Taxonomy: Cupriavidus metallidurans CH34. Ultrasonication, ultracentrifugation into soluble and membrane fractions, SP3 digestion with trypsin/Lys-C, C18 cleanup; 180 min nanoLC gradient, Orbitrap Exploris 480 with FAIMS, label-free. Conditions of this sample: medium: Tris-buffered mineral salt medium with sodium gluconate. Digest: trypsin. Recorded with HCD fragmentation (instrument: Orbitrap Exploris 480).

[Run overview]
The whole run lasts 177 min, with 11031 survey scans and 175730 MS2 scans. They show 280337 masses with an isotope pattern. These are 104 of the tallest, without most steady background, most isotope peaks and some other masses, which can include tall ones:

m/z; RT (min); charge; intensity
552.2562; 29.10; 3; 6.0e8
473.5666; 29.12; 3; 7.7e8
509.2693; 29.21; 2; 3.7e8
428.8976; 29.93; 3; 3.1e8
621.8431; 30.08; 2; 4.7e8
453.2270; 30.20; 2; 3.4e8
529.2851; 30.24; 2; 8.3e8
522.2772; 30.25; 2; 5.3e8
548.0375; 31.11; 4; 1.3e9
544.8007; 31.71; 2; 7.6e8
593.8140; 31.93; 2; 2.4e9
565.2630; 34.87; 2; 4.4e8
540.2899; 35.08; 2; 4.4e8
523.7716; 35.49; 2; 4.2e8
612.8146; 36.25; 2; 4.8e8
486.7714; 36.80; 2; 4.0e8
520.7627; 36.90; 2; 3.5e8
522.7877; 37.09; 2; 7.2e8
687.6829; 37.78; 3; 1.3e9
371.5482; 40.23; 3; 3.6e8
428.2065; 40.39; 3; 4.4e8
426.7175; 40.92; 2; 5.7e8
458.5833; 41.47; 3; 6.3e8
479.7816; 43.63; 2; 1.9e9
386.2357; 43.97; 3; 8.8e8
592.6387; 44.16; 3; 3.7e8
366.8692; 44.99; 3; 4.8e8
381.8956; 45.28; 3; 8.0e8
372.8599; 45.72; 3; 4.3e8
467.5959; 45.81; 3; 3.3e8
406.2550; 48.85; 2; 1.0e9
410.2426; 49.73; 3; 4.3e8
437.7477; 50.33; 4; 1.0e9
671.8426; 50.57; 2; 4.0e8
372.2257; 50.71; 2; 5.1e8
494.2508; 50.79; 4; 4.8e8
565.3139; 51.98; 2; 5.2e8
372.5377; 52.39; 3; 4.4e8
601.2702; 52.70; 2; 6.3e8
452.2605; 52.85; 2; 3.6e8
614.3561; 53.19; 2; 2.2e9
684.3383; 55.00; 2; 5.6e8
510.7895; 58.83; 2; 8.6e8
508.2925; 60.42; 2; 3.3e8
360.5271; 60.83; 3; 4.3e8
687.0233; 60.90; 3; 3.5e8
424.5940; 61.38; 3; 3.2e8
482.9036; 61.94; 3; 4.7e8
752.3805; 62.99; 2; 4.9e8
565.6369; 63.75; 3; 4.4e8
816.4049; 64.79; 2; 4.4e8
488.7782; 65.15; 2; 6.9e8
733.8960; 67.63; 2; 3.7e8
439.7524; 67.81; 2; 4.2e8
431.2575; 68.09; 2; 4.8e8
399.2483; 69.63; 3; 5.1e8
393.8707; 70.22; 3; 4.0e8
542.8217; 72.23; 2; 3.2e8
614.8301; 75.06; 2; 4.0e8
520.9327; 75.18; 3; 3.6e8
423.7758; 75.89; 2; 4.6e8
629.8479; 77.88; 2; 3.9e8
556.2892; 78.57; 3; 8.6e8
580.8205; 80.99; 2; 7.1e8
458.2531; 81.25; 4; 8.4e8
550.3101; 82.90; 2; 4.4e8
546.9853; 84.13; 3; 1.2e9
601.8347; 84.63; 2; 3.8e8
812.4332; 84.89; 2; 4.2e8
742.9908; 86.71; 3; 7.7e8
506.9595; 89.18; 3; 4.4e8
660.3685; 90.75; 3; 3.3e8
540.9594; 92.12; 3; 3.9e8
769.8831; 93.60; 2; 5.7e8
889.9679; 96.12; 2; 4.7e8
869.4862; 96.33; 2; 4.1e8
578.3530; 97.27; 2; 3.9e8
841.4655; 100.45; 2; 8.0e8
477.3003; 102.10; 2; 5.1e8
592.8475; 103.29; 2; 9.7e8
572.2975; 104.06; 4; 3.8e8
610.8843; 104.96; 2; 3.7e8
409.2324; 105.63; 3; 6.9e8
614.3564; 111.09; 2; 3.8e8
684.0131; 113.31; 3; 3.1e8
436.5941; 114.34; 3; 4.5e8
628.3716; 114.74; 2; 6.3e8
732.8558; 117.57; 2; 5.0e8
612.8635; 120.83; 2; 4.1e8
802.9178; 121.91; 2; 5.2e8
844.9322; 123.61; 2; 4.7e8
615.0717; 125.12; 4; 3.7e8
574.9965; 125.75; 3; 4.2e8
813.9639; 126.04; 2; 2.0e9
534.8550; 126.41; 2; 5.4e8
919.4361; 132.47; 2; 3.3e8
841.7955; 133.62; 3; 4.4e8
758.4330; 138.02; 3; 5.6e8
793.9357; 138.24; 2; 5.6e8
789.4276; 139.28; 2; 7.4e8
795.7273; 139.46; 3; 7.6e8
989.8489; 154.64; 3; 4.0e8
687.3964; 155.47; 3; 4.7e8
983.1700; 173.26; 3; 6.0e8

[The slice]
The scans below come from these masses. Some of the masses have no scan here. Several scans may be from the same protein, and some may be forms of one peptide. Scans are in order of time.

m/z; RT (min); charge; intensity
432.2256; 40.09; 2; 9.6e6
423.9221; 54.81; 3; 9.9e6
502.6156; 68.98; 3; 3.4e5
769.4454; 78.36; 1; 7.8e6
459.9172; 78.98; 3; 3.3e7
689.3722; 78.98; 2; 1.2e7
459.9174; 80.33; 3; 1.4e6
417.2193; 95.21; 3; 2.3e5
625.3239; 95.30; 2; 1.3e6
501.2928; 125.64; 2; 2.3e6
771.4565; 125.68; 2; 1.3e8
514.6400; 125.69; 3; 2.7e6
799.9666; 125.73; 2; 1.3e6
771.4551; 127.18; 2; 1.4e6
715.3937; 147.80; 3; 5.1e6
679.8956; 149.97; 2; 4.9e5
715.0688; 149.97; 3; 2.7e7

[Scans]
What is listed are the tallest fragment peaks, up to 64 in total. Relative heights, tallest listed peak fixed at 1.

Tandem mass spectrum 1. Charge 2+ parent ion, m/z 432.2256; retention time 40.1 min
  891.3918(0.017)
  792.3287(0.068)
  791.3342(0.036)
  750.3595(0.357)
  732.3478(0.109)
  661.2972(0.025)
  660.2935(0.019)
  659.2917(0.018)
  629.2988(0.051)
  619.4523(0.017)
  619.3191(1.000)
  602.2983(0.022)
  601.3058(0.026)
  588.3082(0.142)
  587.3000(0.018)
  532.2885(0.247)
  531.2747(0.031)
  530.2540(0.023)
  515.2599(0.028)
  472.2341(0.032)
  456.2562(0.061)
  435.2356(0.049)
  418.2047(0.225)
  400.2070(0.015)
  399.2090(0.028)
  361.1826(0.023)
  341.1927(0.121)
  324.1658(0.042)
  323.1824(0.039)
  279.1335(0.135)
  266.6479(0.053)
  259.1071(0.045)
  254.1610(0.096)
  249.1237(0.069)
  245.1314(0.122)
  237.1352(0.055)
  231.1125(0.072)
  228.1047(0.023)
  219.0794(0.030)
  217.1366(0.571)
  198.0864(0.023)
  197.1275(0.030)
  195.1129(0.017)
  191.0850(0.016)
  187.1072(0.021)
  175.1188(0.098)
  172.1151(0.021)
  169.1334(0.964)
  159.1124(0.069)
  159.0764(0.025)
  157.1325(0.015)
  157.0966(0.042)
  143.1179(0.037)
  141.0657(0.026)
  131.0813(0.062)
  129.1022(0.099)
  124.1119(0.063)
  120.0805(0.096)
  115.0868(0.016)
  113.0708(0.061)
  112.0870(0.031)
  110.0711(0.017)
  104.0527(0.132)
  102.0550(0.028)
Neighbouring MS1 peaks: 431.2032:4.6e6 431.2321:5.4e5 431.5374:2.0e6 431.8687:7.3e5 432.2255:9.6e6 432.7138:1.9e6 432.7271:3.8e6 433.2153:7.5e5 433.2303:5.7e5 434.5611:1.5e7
Peak annotations:
* 279.1335 = y2 +PY
* 435.2356 = y3 +R
* 532.2885 = y4 +P
* 266.6479 = y4++
* 619.3191 = y5 +S
* 750.3595 = y6 +M
* 245.1314 = b2 +LM
* 418.2047 = y3-NH3
* 515.2599 = y4-NH3
* 601.3058 = y5-H2O
* 602.2983 = y5-NH3
* 732.3478 = y6-H2O
* 217.1366 = a2
* 191.0850 = internal MS-CO
* 219.0794 = internal MS
* 254.1610 = internal PR
* 323.1824 = internal SPR-H2O
* 341.1927 = internal SPR
* 472.2341 = internal MSPR
* 104.0527 = immonium M
* 112.0870 = immonium R-NH3
Sequence: LMSPRPY
Chance of being right: 99%
Competing matches: none close

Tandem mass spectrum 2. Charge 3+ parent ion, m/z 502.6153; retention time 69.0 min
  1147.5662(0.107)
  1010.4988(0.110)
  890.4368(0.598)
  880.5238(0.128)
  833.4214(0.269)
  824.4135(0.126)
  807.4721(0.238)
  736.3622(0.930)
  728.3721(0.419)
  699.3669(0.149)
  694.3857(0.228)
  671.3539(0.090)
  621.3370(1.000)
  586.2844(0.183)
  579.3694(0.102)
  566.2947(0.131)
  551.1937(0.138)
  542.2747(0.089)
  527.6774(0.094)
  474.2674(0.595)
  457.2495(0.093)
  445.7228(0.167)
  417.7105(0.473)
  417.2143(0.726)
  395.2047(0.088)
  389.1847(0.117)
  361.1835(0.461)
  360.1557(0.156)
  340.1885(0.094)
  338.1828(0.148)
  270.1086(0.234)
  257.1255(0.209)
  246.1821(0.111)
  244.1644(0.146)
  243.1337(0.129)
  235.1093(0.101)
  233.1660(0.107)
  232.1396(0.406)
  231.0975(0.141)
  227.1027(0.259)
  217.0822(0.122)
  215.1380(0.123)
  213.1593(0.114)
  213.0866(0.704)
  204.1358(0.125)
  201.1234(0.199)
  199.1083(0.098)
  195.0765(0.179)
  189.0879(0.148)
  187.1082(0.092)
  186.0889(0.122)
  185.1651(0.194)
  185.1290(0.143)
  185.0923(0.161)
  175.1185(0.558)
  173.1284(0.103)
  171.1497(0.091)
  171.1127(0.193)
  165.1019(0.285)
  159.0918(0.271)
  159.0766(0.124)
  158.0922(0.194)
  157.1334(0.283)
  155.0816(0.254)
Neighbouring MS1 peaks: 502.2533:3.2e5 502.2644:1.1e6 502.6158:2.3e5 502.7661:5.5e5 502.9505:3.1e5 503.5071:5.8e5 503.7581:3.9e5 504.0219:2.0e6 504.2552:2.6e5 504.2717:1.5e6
Peak annotations:
* 579.3694 = y4
* 694.3857 = y5 +D
* 807.4721 = y6 +L
* 586.2844 = b6
* 699.3669 = b7 +I
* 185.0923 = b4-NH3++
* 671.3539 = b12-H2O++
Sequence: KADAEAILDIYRK
Chance of being right: 45%
Competing matches: none close
Apparently also in the isolation window: LGPDFIEGR, charge 2, m/z 502.26; its peaks: b2 171.1127, y1 175.1185, y2 232.1396, y3 361.1835, y4 474.2674, y5 621.3370, y6 736.3622, y8 890.4368

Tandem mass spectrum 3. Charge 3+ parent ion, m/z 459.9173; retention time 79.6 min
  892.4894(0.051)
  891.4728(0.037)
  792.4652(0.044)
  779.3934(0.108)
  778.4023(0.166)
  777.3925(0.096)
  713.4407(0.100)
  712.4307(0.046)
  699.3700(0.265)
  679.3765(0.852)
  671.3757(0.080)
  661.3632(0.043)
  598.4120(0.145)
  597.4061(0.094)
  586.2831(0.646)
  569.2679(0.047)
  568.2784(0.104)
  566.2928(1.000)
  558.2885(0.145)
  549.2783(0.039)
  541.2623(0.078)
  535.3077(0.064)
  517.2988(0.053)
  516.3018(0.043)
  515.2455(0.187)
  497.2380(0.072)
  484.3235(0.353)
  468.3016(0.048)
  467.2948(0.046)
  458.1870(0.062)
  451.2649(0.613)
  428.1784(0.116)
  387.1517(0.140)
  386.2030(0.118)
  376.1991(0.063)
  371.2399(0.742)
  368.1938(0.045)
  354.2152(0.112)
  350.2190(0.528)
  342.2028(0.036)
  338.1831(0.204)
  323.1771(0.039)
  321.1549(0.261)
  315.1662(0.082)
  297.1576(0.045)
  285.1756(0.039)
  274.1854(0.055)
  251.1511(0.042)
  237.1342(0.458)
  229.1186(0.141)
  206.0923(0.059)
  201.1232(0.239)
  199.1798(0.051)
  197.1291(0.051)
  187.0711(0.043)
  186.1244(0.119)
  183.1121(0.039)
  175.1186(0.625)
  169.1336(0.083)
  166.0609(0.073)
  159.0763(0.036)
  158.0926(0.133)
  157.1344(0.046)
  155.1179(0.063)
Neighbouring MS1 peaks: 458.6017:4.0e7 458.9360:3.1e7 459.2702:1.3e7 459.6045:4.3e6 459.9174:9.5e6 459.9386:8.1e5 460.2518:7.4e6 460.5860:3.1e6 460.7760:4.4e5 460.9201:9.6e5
Peak annotations:
* 175.1186 = y1 +R
* 338.1831 = y2 +Y
* 451.2649 = y3 +I
* 566.2928 = y4 +D
* 679.3765 = y5 +L
* 792.4652 = y6 +I
* 315.1662 = b3 +KAD
* 386.2030 = b4 +A
* 515.2455 = b5 +E
* 586.2831 = b6 +A
* 699.3700 = b7 +I
* 158.0926 = y1-NH3
* 321.1549 = y2-NH3
* 661.3632 = y5-H2O
* 183.1121 = b2-NH3
* 297.1576 = b3-H2O
* 368.1938 = b4-H2O
* 497.2380 = b5-H2O
* 558.2885 = a6
* 671.3757 = a7
* 159.0763 = internal AD-CO
* 187.0711 = internal AD
* 201.1232 = internal LD-CO
* 229.1186 = internal LD
* 342.2028 = internal ILD
* 387.1517 = internal ADAE
Sequence: KADAEAILDIYR
Chance of being right: 99%
Competing matches: none close
Apparently also in the isolation window: VHLPSQDILPVR, charge 3, m/z 458.60; its peaks: b2 237.1342, y2 274.1854, b3 350.2190, y3 371.2399, y4 484.3235, y5 597.4061, y6 712.4307, b7 777.3925

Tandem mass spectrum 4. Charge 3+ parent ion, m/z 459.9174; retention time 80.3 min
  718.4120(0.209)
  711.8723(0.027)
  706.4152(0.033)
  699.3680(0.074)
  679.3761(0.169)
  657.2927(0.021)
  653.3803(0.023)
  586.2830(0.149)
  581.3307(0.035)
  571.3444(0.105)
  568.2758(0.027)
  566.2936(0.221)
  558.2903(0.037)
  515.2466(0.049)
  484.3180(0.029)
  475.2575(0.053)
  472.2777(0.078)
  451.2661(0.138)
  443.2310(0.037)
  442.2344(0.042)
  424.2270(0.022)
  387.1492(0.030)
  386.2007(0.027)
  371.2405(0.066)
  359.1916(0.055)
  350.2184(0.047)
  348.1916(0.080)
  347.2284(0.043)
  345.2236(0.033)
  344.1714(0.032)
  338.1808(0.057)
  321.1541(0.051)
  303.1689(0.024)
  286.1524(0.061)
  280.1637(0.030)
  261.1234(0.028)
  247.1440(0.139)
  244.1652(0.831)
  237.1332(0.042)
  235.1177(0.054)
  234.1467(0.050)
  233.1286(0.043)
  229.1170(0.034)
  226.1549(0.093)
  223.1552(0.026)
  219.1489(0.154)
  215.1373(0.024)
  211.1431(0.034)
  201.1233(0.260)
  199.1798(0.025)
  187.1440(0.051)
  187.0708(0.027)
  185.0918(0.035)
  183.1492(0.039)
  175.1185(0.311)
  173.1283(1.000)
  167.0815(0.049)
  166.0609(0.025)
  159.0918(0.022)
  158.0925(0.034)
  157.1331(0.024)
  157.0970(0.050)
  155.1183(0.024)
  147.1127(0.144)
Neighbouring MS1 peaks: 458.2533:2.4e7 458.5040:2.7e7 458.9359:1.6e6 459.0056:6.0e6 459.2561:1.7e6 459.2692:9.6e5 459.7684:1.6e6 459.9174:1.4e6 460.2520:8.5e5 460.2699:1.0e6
Same precursor as scan 3. The peaks in common include that scan's b5, b6, b7, y1, y2, y3, y4 and y5.
Peak annotations:
* 175.1185 = y1 +R
* 338.1808 = y2 +Y
* 451.2661 = y3 +I
* 566.2936 = y4 +D
* 679.3761 = y5 +L
* 386.2007 = b4
* 515.2466 = b5 +E
* 586.2830 = b6 +A
* 699.3680 = b7 +I
* 158.0925 = y1-NH3
* 321.1541 = y2-NH3
* 185.0918 = b4-NH3++
* 568.2758 = b6-H2O
* 558.2903 = a6
* 387.1492 = internal ADAE
Sequence: KADAEAILDIYR
Chance of being right: 99%
Competing matches: none close
Apparently also in the isolation window: SLFVIDPK, charge 2, m/z 459.77; its peaks: y1 147.1127, b2 201.1233, y2 244.1652, b3 348.1916, y3 359.1916, y4 472.2777, y5 571.3444, y6 718.4120

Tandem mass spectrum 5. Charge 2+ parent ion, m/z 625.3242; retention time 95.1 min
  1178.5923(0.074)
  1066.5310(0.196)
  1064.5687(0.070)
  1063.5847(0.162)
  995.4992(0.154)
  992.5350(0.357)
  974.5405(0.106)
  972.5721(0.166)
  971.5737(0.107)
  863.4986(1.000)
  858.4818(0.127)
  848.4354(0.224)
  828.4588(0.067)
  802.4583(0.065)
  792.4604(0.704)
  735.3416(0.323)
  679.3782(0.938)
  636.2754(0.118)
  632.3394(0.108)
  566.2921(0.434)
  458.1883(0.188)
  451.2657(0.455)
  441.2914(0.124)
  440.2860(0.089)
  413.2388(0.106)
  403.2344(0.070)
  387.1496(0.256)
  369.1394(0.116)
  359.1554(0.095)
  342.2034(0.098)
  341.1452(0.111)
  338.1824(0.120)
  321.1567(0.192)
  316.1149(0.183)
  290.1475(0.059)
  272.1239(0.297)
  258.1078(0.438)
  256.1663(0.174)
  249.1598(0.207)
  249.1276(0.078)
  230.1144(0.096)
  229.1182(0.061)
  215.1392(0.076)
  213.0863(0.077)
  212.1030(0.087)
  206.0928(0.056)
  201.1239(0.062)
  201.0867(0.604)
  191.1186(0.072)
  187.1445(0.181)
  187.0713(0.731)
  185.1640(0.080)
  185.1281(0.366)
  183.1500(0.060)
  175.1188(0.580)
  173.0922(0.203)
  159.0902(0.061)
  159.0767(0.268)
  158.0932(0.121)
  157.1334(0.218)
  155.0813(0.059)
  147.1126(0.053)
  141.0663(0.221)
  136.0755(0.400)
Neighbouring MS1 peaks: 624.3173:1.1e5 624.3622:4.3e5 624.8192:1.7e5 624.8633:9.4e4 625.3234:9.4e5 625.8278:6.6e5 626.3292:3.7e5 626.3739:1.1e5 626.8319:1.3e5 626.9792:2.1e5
Compared with scan 3, this peptide measures about 128.10 Da lighter. Shared peaks include scan 3's y1, y2, y3, y4, y5 and y6. Moved by the same mass: that scan's b3 to 187.0713 (b2 here), b4 to 258.1078 (b3 here), b5 to 387.1496 (b4 here), b6 to 458.1883 (b5 here).
Peak annotations:
* 175.1188 = y1 +R
* 338.1824 = y2 +Y
* 451.2657 = y3 +I
* 566.2921 = y4 +D
* 679.3782 = y5 +L
* 792.4604 = y6 +I
* 863.4986 = y7 +A
* 992.5350 = y8 +E
* 1063.5847 = y9 +A
* 1178.5923 = y10 +D
* 187.0713 = b2 +AD
* 258.1078 = b3 +A
* 387.1496 = b4 +E
* 458.1883 = b5 +A
* 158.0932 = y1-NH3
* 321.1567 = y2-NH3
* 369.1394 = b4-H2O
* 159.0767 = a2
* 230.1144 = a3
* 359.1554 = a4
* 173.0922 = internal AE-CO
* 201.0867 = internal AE
* 201.1239 = internal LD-CO
* 229.1182 = internal LD
* 272.1239 = internal AEA
* 316.1149 = internal DAE
* 342.2034 = internal ILD
* 413.2388 = internal AILD
* 136.0755 = immonium Y
Sequence: ADAEAILDIYR
Chance of being right: 99%
Competing matches: none close
Apparently also in the isolation window: LAAFLVNMSER, charge 2, m/z 625.83; its peaks: b2 185.1281, b3 256.1663, b4 403.2344, y5 636.2754, y6 735.3416, y8 995.4992, y9 1066.5310

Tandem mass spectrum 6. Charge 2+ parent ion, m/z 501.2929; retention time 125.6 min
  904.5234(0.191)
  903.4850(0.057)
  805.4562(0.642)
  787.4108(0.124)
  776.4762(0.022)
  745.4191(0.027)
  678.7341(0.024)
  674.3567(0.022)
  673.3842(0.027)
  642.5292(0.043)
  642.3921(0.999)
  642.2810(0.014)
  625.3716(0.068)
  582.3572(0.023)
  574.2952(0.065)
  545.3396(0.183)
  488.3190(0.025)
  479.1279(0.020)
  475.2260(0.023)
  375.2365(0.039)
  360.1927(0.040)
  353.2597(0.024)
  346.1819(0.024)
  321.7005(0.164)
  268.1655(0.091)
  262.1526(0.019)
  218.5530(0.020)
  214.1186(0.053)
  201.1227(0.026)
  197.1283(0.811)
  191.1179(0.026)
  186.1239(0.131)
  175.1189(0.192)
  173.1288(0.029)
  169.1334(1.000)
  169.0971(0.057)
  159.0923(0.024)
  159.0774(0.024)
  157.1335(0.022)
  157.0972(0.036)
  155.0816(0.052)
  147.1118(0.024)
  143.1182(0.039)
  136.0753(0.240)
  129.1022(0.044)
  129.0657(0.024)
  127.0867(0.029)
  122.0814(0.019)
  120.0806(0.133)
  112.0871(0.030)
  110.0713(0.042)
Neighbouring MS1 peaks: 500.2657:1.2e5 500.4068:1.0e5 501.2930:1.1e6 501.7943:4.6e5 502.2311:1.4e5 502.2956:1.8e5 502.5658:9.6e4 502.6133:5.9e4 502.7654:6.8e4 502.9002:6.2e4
Peak annotations:
* 175.1189 = y1 +R
* 262.1526 = y2 +S
* 375.2365 = y3 +L
* 488.3190 = y4 +L
* 545.3396 = y5 +G
* 642.3921 = y6 +P
* 321.7005 = y6++
* 805.4562 = y7 +Y
* 904.5234 = y8 +V
* 197.1283 = b2 +PV
* 360.1927 = b3 +Y
* 625.3716 = y6-NH3
* 169.1334 = a2
* 127.0867 = internal PG-CO
* 155.0816 = internal PG
* 173.1288 = internal LS-CO
* 201.1227 = internal LS
* 268.1655 = internal PGL
* 112.0871 = immonium R-NH3
* 136.0753 = immonium Y
Sequence: PVYPGLLSR
Chance of being right: 99%
Competing matches: none close

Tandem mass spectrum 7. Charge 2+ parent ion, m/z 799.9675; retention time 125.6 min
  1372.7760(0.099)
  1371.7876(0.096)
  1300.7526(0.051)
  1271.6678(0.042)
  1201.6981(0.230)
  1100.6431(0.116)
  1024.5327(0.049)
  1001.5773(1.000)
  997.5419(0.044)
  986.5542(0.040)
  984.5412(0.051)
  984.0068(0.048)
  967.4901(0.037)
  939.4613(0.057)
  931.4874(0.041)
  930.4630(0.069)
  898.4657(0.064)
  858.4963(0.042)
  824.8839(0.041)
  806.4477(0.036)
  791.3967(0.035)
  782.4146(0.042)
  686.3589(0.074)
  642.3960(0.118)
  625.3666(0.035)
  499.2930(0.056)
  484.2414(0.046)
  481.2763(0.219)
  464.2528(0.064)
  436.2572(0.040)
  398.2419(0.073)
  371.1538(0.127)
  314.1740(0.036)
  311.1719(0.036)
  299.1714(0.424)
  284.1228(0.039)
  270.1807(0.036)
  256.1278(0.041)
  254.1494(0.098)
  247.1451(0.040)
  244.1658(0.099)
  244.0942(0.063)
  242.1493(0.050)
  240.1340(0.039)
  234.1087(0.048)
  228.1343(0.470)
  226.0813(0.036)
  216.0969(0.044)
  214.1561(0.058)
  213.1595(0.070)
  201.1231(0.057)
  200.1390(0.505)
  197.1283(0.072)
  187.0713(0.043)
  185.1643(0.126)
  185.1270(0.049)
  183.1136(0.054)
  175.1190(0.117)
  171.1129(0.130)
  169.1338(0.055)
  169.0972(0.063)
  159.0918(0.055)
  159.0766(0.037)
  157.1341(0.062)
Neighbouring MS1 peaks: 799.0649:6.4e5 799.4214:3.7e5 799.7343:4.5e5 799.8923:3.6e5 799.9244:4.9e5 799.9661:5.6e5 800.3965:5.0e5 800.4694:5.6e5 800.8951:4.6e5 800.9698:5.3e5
Peak annotations:
* 175.1190 = y1 +R
* 642.3960 = y6
* 1001.5773 = y9 +PVY
* 1100.6431 = y10 +V
* 1201.6981 = y11 +T
* 1300.7526 = y12 +V
* 1371.7876 = y13 +A
* 228.1343 = b2 +(cam)-GL
* 299.1714 = b3 +A
* 398.2419 = b4 +V
* 499.2930 = b5 +T
* 625.3666 = y6-NH3
* 984.5412 = y9-NH3
* 481.2763 = b5-H2O
* 200.1390 = a2
* 157.1341 = internal LA-CO
* 169.1338 = internal VP-CO
* 171.1129 = internal AV
* 183.1136 = internal VT-H2O
* 185.1270 = internal LA
* 197.1283 = internal VP
* 201.1231 = internal VT
Sequence: (cam)-GLAVTVPVYPGLLSR
Chance of being right: 70%
Competing matches: none close

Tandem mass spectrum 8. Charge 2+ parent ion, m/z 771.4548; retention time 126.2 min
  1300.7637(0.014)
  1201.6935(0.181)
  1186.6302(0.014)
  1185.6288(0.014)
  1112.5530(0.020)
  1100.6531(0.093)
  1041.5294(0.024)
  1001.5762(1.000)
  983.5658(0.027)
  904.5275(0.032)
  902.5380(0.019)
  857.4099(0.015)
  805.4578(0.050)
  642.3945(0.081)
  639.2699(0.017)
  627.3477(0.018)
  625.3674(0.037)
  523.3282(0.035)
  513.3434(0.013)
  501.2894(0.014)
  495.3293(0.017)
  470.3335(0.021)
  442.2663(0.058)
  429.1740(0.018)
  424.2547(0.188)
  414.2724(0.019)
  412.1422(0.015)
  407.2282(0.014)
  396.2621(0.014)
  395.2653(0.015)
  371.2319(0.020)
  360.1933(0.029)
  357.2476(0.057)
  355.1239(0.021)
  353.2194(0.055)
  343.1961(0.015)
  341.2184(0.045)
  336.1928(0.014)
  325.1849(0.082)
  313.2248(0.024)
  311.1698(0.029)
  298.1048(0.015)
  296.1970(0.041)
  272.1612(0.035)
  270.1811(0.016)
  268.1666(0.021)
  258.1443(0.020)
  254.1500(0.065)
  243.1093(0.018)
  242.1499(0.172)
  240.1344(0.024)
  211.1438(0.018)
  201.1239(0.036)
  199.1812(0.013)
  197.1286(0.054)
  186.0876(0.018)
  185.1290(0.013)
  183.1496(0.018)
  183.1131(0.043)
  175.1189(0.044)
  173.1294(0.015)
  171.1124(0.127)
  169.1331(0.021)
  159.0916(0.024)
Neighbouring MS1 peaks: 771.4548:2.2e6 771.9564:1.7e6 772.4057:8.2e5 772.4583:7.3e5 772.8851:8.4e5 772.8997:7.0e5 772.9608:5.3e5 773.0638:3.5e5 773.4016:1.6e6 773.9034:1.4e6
Compared with scan 6, this peptide measures about 540.32 Da heavier. Recurring here: that scan's y1, y6, y7 and y8.
Peak annotations:
* 175.1189 = y1 +R
* 642.3945 = y6
* 805.4578 = y7 +Y
* 904.5275 = y8 +V
* 1001.5762 = y9 +P
* 501.2894 = y9++
* 1100.6531 = y10 +V
* 1201.6935 = y11 +T
* 1300.7637 = y12 +V
* 171.1124 = b2 +GL
* 242.1499 = b3 +A
* 341.2184 = b4 +V
* 442.2663 = b5 +T
* 625.3674 = y6-NH3
* 983.5658 = y9-H2O
* 424.2547 = b5-H2O
* 523.3282 = b6-H2O
* 313.2248 = a4
* 414.2724 = a5
* 169.1331 = internal VP-CO
* 173.1294 = internal VT-CO
* 183.1131 = internal VT-H2O
* 185.1290 = internal LA
* 197.1286 = internal VP
* 201.1239 = internal VT
* 254.1500 = internal AVT-H2O
* 268.1666 = internal PGL
* 272.1612 = internal AVT
* 296.1970 = internal VPV
* 360.1933 = internal PVY
* 371.2319 = internal AVTV
* 627.3477 = internal PVYPGL
Sequence: GLAVTVPVYPGLLSR
Chance of being right: 99%
Competing matches: none close

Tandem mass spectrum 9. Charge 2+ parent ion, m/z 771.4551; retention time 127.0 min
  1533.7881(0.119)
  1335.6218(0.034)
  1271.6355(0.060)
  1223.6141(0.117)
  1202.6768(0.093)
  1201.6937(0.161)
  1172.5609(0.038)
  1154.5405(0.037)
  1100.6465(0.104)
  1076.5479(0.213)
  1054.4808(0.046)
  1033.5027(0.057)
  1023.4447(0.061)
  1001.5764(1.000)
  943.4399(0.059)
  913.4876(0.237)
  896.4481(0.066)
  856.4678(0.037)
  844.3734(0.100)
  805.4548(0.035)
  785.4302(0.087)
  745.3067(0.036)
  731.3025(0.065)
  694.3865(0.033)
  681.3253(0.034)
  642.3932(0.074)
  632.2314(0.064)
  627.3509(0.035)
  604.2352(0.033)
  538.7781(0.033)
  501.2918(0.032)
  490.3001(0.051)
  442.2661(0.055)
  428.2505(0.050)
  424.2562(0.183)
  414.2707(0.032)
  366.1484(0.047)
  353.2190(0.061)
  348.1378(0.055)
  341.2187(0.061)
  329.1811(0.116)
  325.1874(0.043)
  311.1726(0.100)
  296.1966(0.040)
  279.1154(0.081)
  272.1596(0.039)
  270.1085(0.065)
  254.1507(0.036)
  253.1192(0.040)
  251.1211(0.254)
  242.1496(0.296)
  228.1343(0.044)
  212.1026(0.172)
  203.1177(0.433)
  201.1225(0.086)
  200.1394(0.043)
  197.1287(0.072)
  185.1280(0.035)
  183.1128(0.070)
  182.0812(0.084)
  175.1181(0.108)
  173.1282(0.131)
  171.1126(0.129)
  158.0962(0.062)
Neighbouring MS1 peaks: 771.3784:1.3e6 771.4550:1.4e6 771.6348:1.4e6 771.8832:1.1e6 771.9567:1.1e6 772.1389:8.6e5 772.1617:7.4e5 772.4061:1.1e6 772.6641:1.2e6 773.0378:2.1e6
Same precursor as scan 8. The peaks in common include that scan's b5, y1, y6, y7, y9, y9++, y10 and y11.
Peak annotations:
* 175.1181 = y1 +R
* 642.3932 = y6
* 805.4548 = y7 +Y
* 1001.5764 = y9 +PV
* 501.2918 = y9++
* 1100.6465 = y10 +V
* 1201.6937 = y11 +T
* 171.1126 = b2 +GL
* 242.1496 = b3 +A
* 341.2187 = b4 +V
* 442.2661 = b5 +T
* 424.2562 = b5-H2O
* 414.2707 = a5
* 254.1507 = internal AVT-H2O
* 272.1596 = internal AVT
* 296.1966 = internal VPV
* 627.3509 = internal PVYPGL
Sequence: GLAVTVPVYPGLLSR
Chance of being right: 99%
Competing matches: none close
Apparently also in the isolation window: FMSLQVISEDHYVPNVFYGAGTHTLTR, charge 4, m/z 771.38; its peaks: b2 279.1154, b3 366.1484, y4 490.3001, y7 785.4302, y8 856.4678, y9 913.4876, y10 1076.5479, y11 1223.6141, y14 1533.7881

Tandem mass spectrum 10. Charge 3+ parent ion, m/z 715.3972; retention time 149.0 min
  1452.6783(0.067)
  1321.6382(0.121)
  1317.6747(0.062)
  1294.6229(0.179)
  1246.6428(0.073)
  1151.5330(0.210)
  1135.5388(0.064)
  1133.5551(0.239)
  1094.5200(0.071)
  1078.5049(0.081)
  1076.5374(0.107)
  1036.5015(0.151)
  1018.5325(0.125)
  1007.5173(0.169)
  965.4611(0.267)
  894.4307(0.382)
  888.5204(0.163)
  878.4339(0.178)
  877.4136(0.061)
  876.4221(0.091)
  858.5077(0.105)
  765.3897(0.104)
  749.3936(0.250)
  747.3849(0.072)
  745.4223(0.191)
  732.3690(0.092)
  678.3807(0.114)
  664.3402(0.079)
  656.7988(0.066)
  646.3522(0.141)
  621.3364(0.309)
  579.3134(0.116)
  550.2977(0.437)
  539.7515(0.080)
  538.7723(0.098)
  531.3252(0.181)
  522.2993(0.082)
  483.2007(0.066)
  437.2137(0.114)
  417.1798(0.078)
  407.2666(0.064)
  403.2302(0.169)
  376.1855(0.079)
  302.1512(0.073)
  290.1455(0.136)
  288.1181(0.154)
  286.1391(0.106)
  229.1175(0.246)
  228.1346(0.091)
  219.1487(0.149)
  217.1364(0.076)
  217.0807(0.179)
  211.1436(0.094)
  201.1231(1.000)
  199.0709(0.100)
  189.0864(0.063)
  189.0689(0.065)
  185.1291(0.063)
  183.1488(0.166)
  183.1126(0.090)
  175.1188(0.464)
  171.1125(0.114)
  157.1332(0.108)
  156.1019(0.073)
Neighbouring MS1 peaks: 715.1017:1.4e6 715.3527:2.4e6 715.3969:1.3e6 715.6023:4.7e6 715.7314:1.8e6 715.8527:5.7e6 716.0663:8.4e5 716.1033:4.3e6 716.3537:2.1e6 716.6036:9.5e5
Peak annotations:
* 407.2666 = y3 +FLK
* 522.2993 = y4 +N(deam)
* 579.3134 = y5 +G
* 678.3807 = y6 +V
* 888.5204 = y8 +PI
* 228.1346 = b2 +VQ
Sequence: VQTGLSQAPIFNPIVGN(deam)FLK
Chance of being right: 50%
Competing matches: none close

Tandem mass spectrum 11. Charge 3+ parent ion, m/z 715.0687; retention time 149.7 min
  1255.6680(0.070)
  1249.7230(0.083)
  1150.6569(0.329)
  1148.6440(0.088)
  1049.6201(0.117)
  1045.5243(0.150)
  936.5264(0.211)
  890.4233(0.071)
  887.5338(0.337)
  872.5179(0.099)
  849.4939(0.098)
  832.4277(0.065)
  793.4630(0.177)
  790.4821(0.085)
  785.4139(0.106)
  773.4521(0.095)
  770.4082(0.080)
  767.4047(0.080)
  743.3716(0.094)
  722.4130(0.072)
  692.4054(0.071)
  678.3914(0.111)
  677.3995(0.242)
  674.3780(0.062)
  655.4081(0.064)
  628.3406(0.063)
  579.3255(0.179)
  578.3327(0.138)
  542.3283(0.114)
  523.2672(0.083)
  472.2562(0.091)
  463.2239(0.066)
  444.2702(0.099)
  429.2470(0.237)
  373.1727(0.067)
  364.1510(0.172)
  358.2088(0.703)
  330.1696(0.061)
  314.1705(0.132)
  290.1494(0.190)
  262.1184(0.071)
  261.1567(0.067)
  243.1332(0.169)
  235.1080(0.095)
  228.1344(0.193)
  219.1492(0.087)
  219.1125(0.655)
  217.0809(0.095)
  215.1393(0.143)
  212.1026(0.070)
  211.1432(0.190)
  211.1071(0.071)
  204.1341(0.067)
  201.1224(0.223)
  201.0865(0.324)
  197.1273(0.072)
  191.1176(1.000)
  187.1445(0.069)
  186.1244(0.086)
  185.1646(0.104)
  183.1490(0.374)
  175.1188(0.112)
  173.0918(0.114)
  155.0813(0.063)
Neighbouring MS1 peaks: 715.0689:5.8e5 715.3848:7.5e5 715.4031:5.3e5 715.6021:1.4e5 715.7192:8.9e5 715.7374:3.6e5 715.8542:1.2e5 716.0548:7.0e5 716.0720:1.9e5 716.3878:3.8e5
Peak annotations:
* 204.1341 = y3++ +FLK
* 261.1567 = y4++ +N
* 578.3327 = y5 +G
* 677.3995 = y6 +V
* 790.4821 = y7 +I
* 887.5338 = y8 +P
* 444.2702 = y8++
* 1148.6440 = y10 +FN
* 228.1344 = b2 +VQ
* 785.4139 = b8
* 773.4521 = y7-NH3
* 211.1071 = b2-NH3
* 767.4047 = b8-H2O
Sequence: VQTGLSQAPIFNPIVGNFLK
Chance of being right: 90%
Competing matches: none close
Apparently also in the isolation window: AFAELTDFVTLSGHLLAPGGK, charge 3, m/z 715.39; its peaks: b2 219.1125, b3 290.1494, y4 358.2088, y5 429.2470, y6 542.3283, y7 655.4081, y9 849.4939, y10 936.5264, y12 1150.6569, y13 1249.7230

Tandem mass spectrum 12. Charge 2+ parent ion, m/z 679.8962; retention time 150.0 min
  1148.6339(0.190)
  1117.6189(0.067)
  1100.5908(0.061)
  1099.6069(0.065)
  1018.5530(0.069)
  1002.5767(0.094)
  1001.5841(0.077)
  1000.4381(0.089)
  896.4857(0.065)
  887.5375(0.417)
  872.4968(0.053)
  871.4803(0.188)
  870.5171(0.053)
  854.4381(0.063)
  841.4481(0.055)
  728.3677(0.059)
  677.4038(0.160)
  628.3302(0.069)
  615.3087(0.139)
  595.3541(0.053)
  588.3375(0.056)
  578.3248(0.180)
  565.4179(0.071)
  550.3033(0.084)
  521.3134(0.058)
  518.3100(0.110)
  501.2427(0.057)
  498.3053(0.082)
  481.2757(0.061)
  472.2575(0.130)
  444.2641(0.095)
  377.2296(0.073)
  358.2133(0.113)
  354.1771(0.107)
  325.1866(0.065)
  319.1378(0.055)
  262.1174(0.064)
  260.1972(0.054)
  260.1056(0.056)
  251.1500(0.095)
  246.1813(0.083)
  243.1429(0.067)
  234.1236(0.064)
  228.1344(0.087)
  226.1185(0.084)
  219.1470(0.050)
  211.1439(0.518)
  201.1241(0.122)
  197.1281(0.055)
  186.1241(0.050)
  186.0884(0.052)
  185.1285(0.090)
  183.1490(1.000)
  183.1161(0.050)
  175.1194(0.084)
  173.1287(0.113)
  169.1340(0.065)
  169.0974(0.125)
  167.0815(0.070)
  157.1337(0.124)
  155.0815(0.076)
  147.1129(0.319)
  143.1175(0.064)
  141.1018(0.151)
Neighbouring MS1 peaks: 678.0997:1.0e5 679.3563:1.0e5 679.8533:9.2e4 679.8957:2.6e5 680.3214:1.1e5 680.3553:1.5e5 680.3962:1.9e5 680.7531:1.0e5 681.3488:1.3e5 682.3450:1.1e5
Relative to scan 11, the neutral mass is about 784.41 Da lighter. The two peak together, so the shorter may have broken off the longer in the ion source. Recurring here: that scan's y5, y6, y8, y8++ and y10.
Peak annotations:
* 147.1129 = y1 +K
* 260.1972 = y2 +L
* 521.3134 = y4 +NF
* 578.3248 = y5 +G
* 677.4038 = y6 +V
* 887.5375 = y8 +PI
* 444.2641 = y8++
* 1001.5841 = y9 +N
* 1148.6339 = y10 +F
* 211.1439 = b2 +PI
* 358.2133 = b3 +F
* 472.2575 = b4 +N
* 1099.6069 = b10
* 870.5171 = y8-NH3
* 183.1490 = a2
* 234.1236 = internal FN-CO
* 262.1174 = internal FN
* 325.1866 = internal NPI
* 481.2757 = internal PIVGN
Sequence: PIFNPIVGNFLK
Chance of being right: 99%
Competing matches: none close

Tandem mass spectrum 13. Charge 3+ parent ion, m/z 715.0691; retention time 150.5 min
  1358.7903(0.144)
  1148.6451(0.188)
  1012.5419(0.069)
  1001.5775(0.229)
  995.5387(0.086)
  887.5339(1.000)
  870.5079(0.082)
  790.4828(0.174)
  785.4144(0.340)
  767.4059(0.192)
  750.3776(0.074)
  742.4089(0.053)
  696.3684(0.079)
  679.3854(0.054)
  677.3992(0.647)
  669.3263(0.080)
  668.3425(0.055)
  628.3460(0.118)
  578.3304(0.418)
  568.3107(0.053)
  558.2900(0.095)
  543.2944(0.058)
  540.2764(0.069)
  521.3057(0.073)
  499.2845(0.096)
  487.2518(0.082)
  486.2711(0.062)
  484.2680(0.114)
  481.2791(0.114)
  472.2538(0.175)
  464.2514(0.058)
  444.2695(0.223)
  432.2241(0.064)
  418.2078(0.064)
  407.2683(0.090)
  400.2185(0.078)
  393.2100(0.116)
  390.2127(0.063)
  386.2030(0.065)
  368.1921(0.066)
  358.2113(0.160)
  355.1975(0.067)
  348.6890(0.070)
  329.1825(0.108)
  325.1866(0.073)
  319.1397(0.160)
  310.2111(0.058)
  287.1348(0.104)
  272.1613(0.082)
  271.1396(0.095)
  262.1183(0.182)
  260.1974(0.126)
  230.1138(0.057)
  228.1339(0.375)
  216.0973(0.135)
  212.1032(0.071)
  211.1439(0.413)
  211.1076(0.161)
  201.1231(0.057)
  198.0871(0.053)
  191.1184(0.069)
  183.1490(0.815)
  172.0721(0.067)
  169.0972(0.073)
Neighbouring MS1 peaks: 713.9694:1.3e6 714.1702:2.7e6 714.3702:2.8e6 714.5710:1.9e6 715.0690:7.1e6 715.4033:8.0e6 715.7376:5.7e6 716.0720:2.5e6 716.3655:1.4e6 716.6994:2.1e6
Same precursor as scan 11. Shared peaks include scan 11's b2, b8, y5, y6, y7, y8, y8++ and y10.
Peak annotations:
* 260.1974 = y2 +LK
* 407.2683 = y3 +F
* 521.3057 = y4 +N
* 578.3304 = y5 +G
* 677.3992 = y6 +V
* 790.4828 = y7 +I
* 887.5339 = y8 +P
* 444.2695 = y8++
* 1001.5775 = y9 +N
* 1148.6451 = y10 +F
* 1358.7903 = y12 +PI
* 228.1339 = b2 +VQ
* 329.1825 = b3 +T
* 386.2030 = b4 +G
* 499.2845 = b5 +L
* 785.4144 = b8 +SQA
* 995.5387 = b10 +PI
* 870.5079 = y8-NH3
* 211.1076 = b2-NH3
* 368.1921 = b4-H2O
* 481.2791 = b5-H2O
* 568.3107 = b6-H2O
* 696.3684 = b7-H2O
* 767.4059 = b8-H2O
* 169.0972 = internal AP
* 172.0721 = internal GN
* 183.1490 = internal PI-CO
* 198.0871 = internal SQ-H2O
* 201.1231 = internal LS
* 211.1439 = internal PI
* 212.1032 = internal NP
* 216.0973 = internal SQ
* 230.1138 = internal QT
* 262.1183 = internal FN
* 271.1396 = internal VGN
* 272.1613 = internal TGL
* 287.1348 = internal QTG
* 310.2111 = internal PIV
* 319.1397 = internal GNF
* 325.1866 = internal NPI
* 358.2113 = internal PIF
* 400.2185 = internal QTGL
* 418.2078 = internal VGNF
* 432.2241 = internal GNFL
* 472.2538 = internal PIFN
* 628.3460 = internal PIVGNF
Sequence: VQTGLSQAPIFNPIVGNFLK
Chance of being right: 99%
Competing matches: none close

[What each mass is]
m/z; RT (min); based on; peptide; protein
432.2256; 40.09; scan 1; LMSPRPY; argC1
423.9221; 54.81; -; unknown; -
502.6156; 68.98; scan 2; KADAEAILDIYRK (only a guess); argC1, if the peptide is right
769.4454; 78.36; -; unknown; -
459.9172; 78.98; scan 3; KADAEAILDIYR; argC1
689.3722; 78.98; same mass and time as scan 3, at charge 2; KADAEAILDIYR; argC1
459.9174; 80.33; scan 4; KADAEAILDIYR; argC1
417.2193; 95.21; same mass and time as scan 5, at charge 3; ADAEAILDIYR; argC1
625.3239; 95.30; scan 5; ADAEAILDIYR; argC1
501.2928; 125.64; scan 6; PVYPGLLSR; argC1
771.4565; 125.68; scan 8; GLAVTVPVYPGLLSR; argC1
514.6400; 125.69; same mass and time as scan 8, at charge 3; GLAVTVPVYPGLLSR; argC1
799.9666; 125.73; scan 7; (cam)-GLAVTVPVYPGLLSR (uncertain); argC1, if the peptide is right
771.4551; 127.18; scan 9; GLAVTVPVYPGLLSR; argC1
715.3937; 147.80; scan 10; VQTGLSQAPIFNPIVGN(deam)FLK (uncertain); argC1, if the peptide is right
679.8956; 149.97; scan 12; PIFNPIVGNFLK; argC1
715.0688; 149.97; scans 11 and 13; VQTGLSQAPIFNPIVGNFLK; argC1

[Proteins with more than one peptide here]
- Scans 1, 3, 4, 5, 6, 8, 9, 11, 12 and 13: 7 peptides of N-acetyl-gamma-glutamyl-phosphate reductase (argC1, Q1LS42). These scans cover residues 187-193 and 207-253 of its 335 residues. Scans 2, 7 and 10 may belong here too.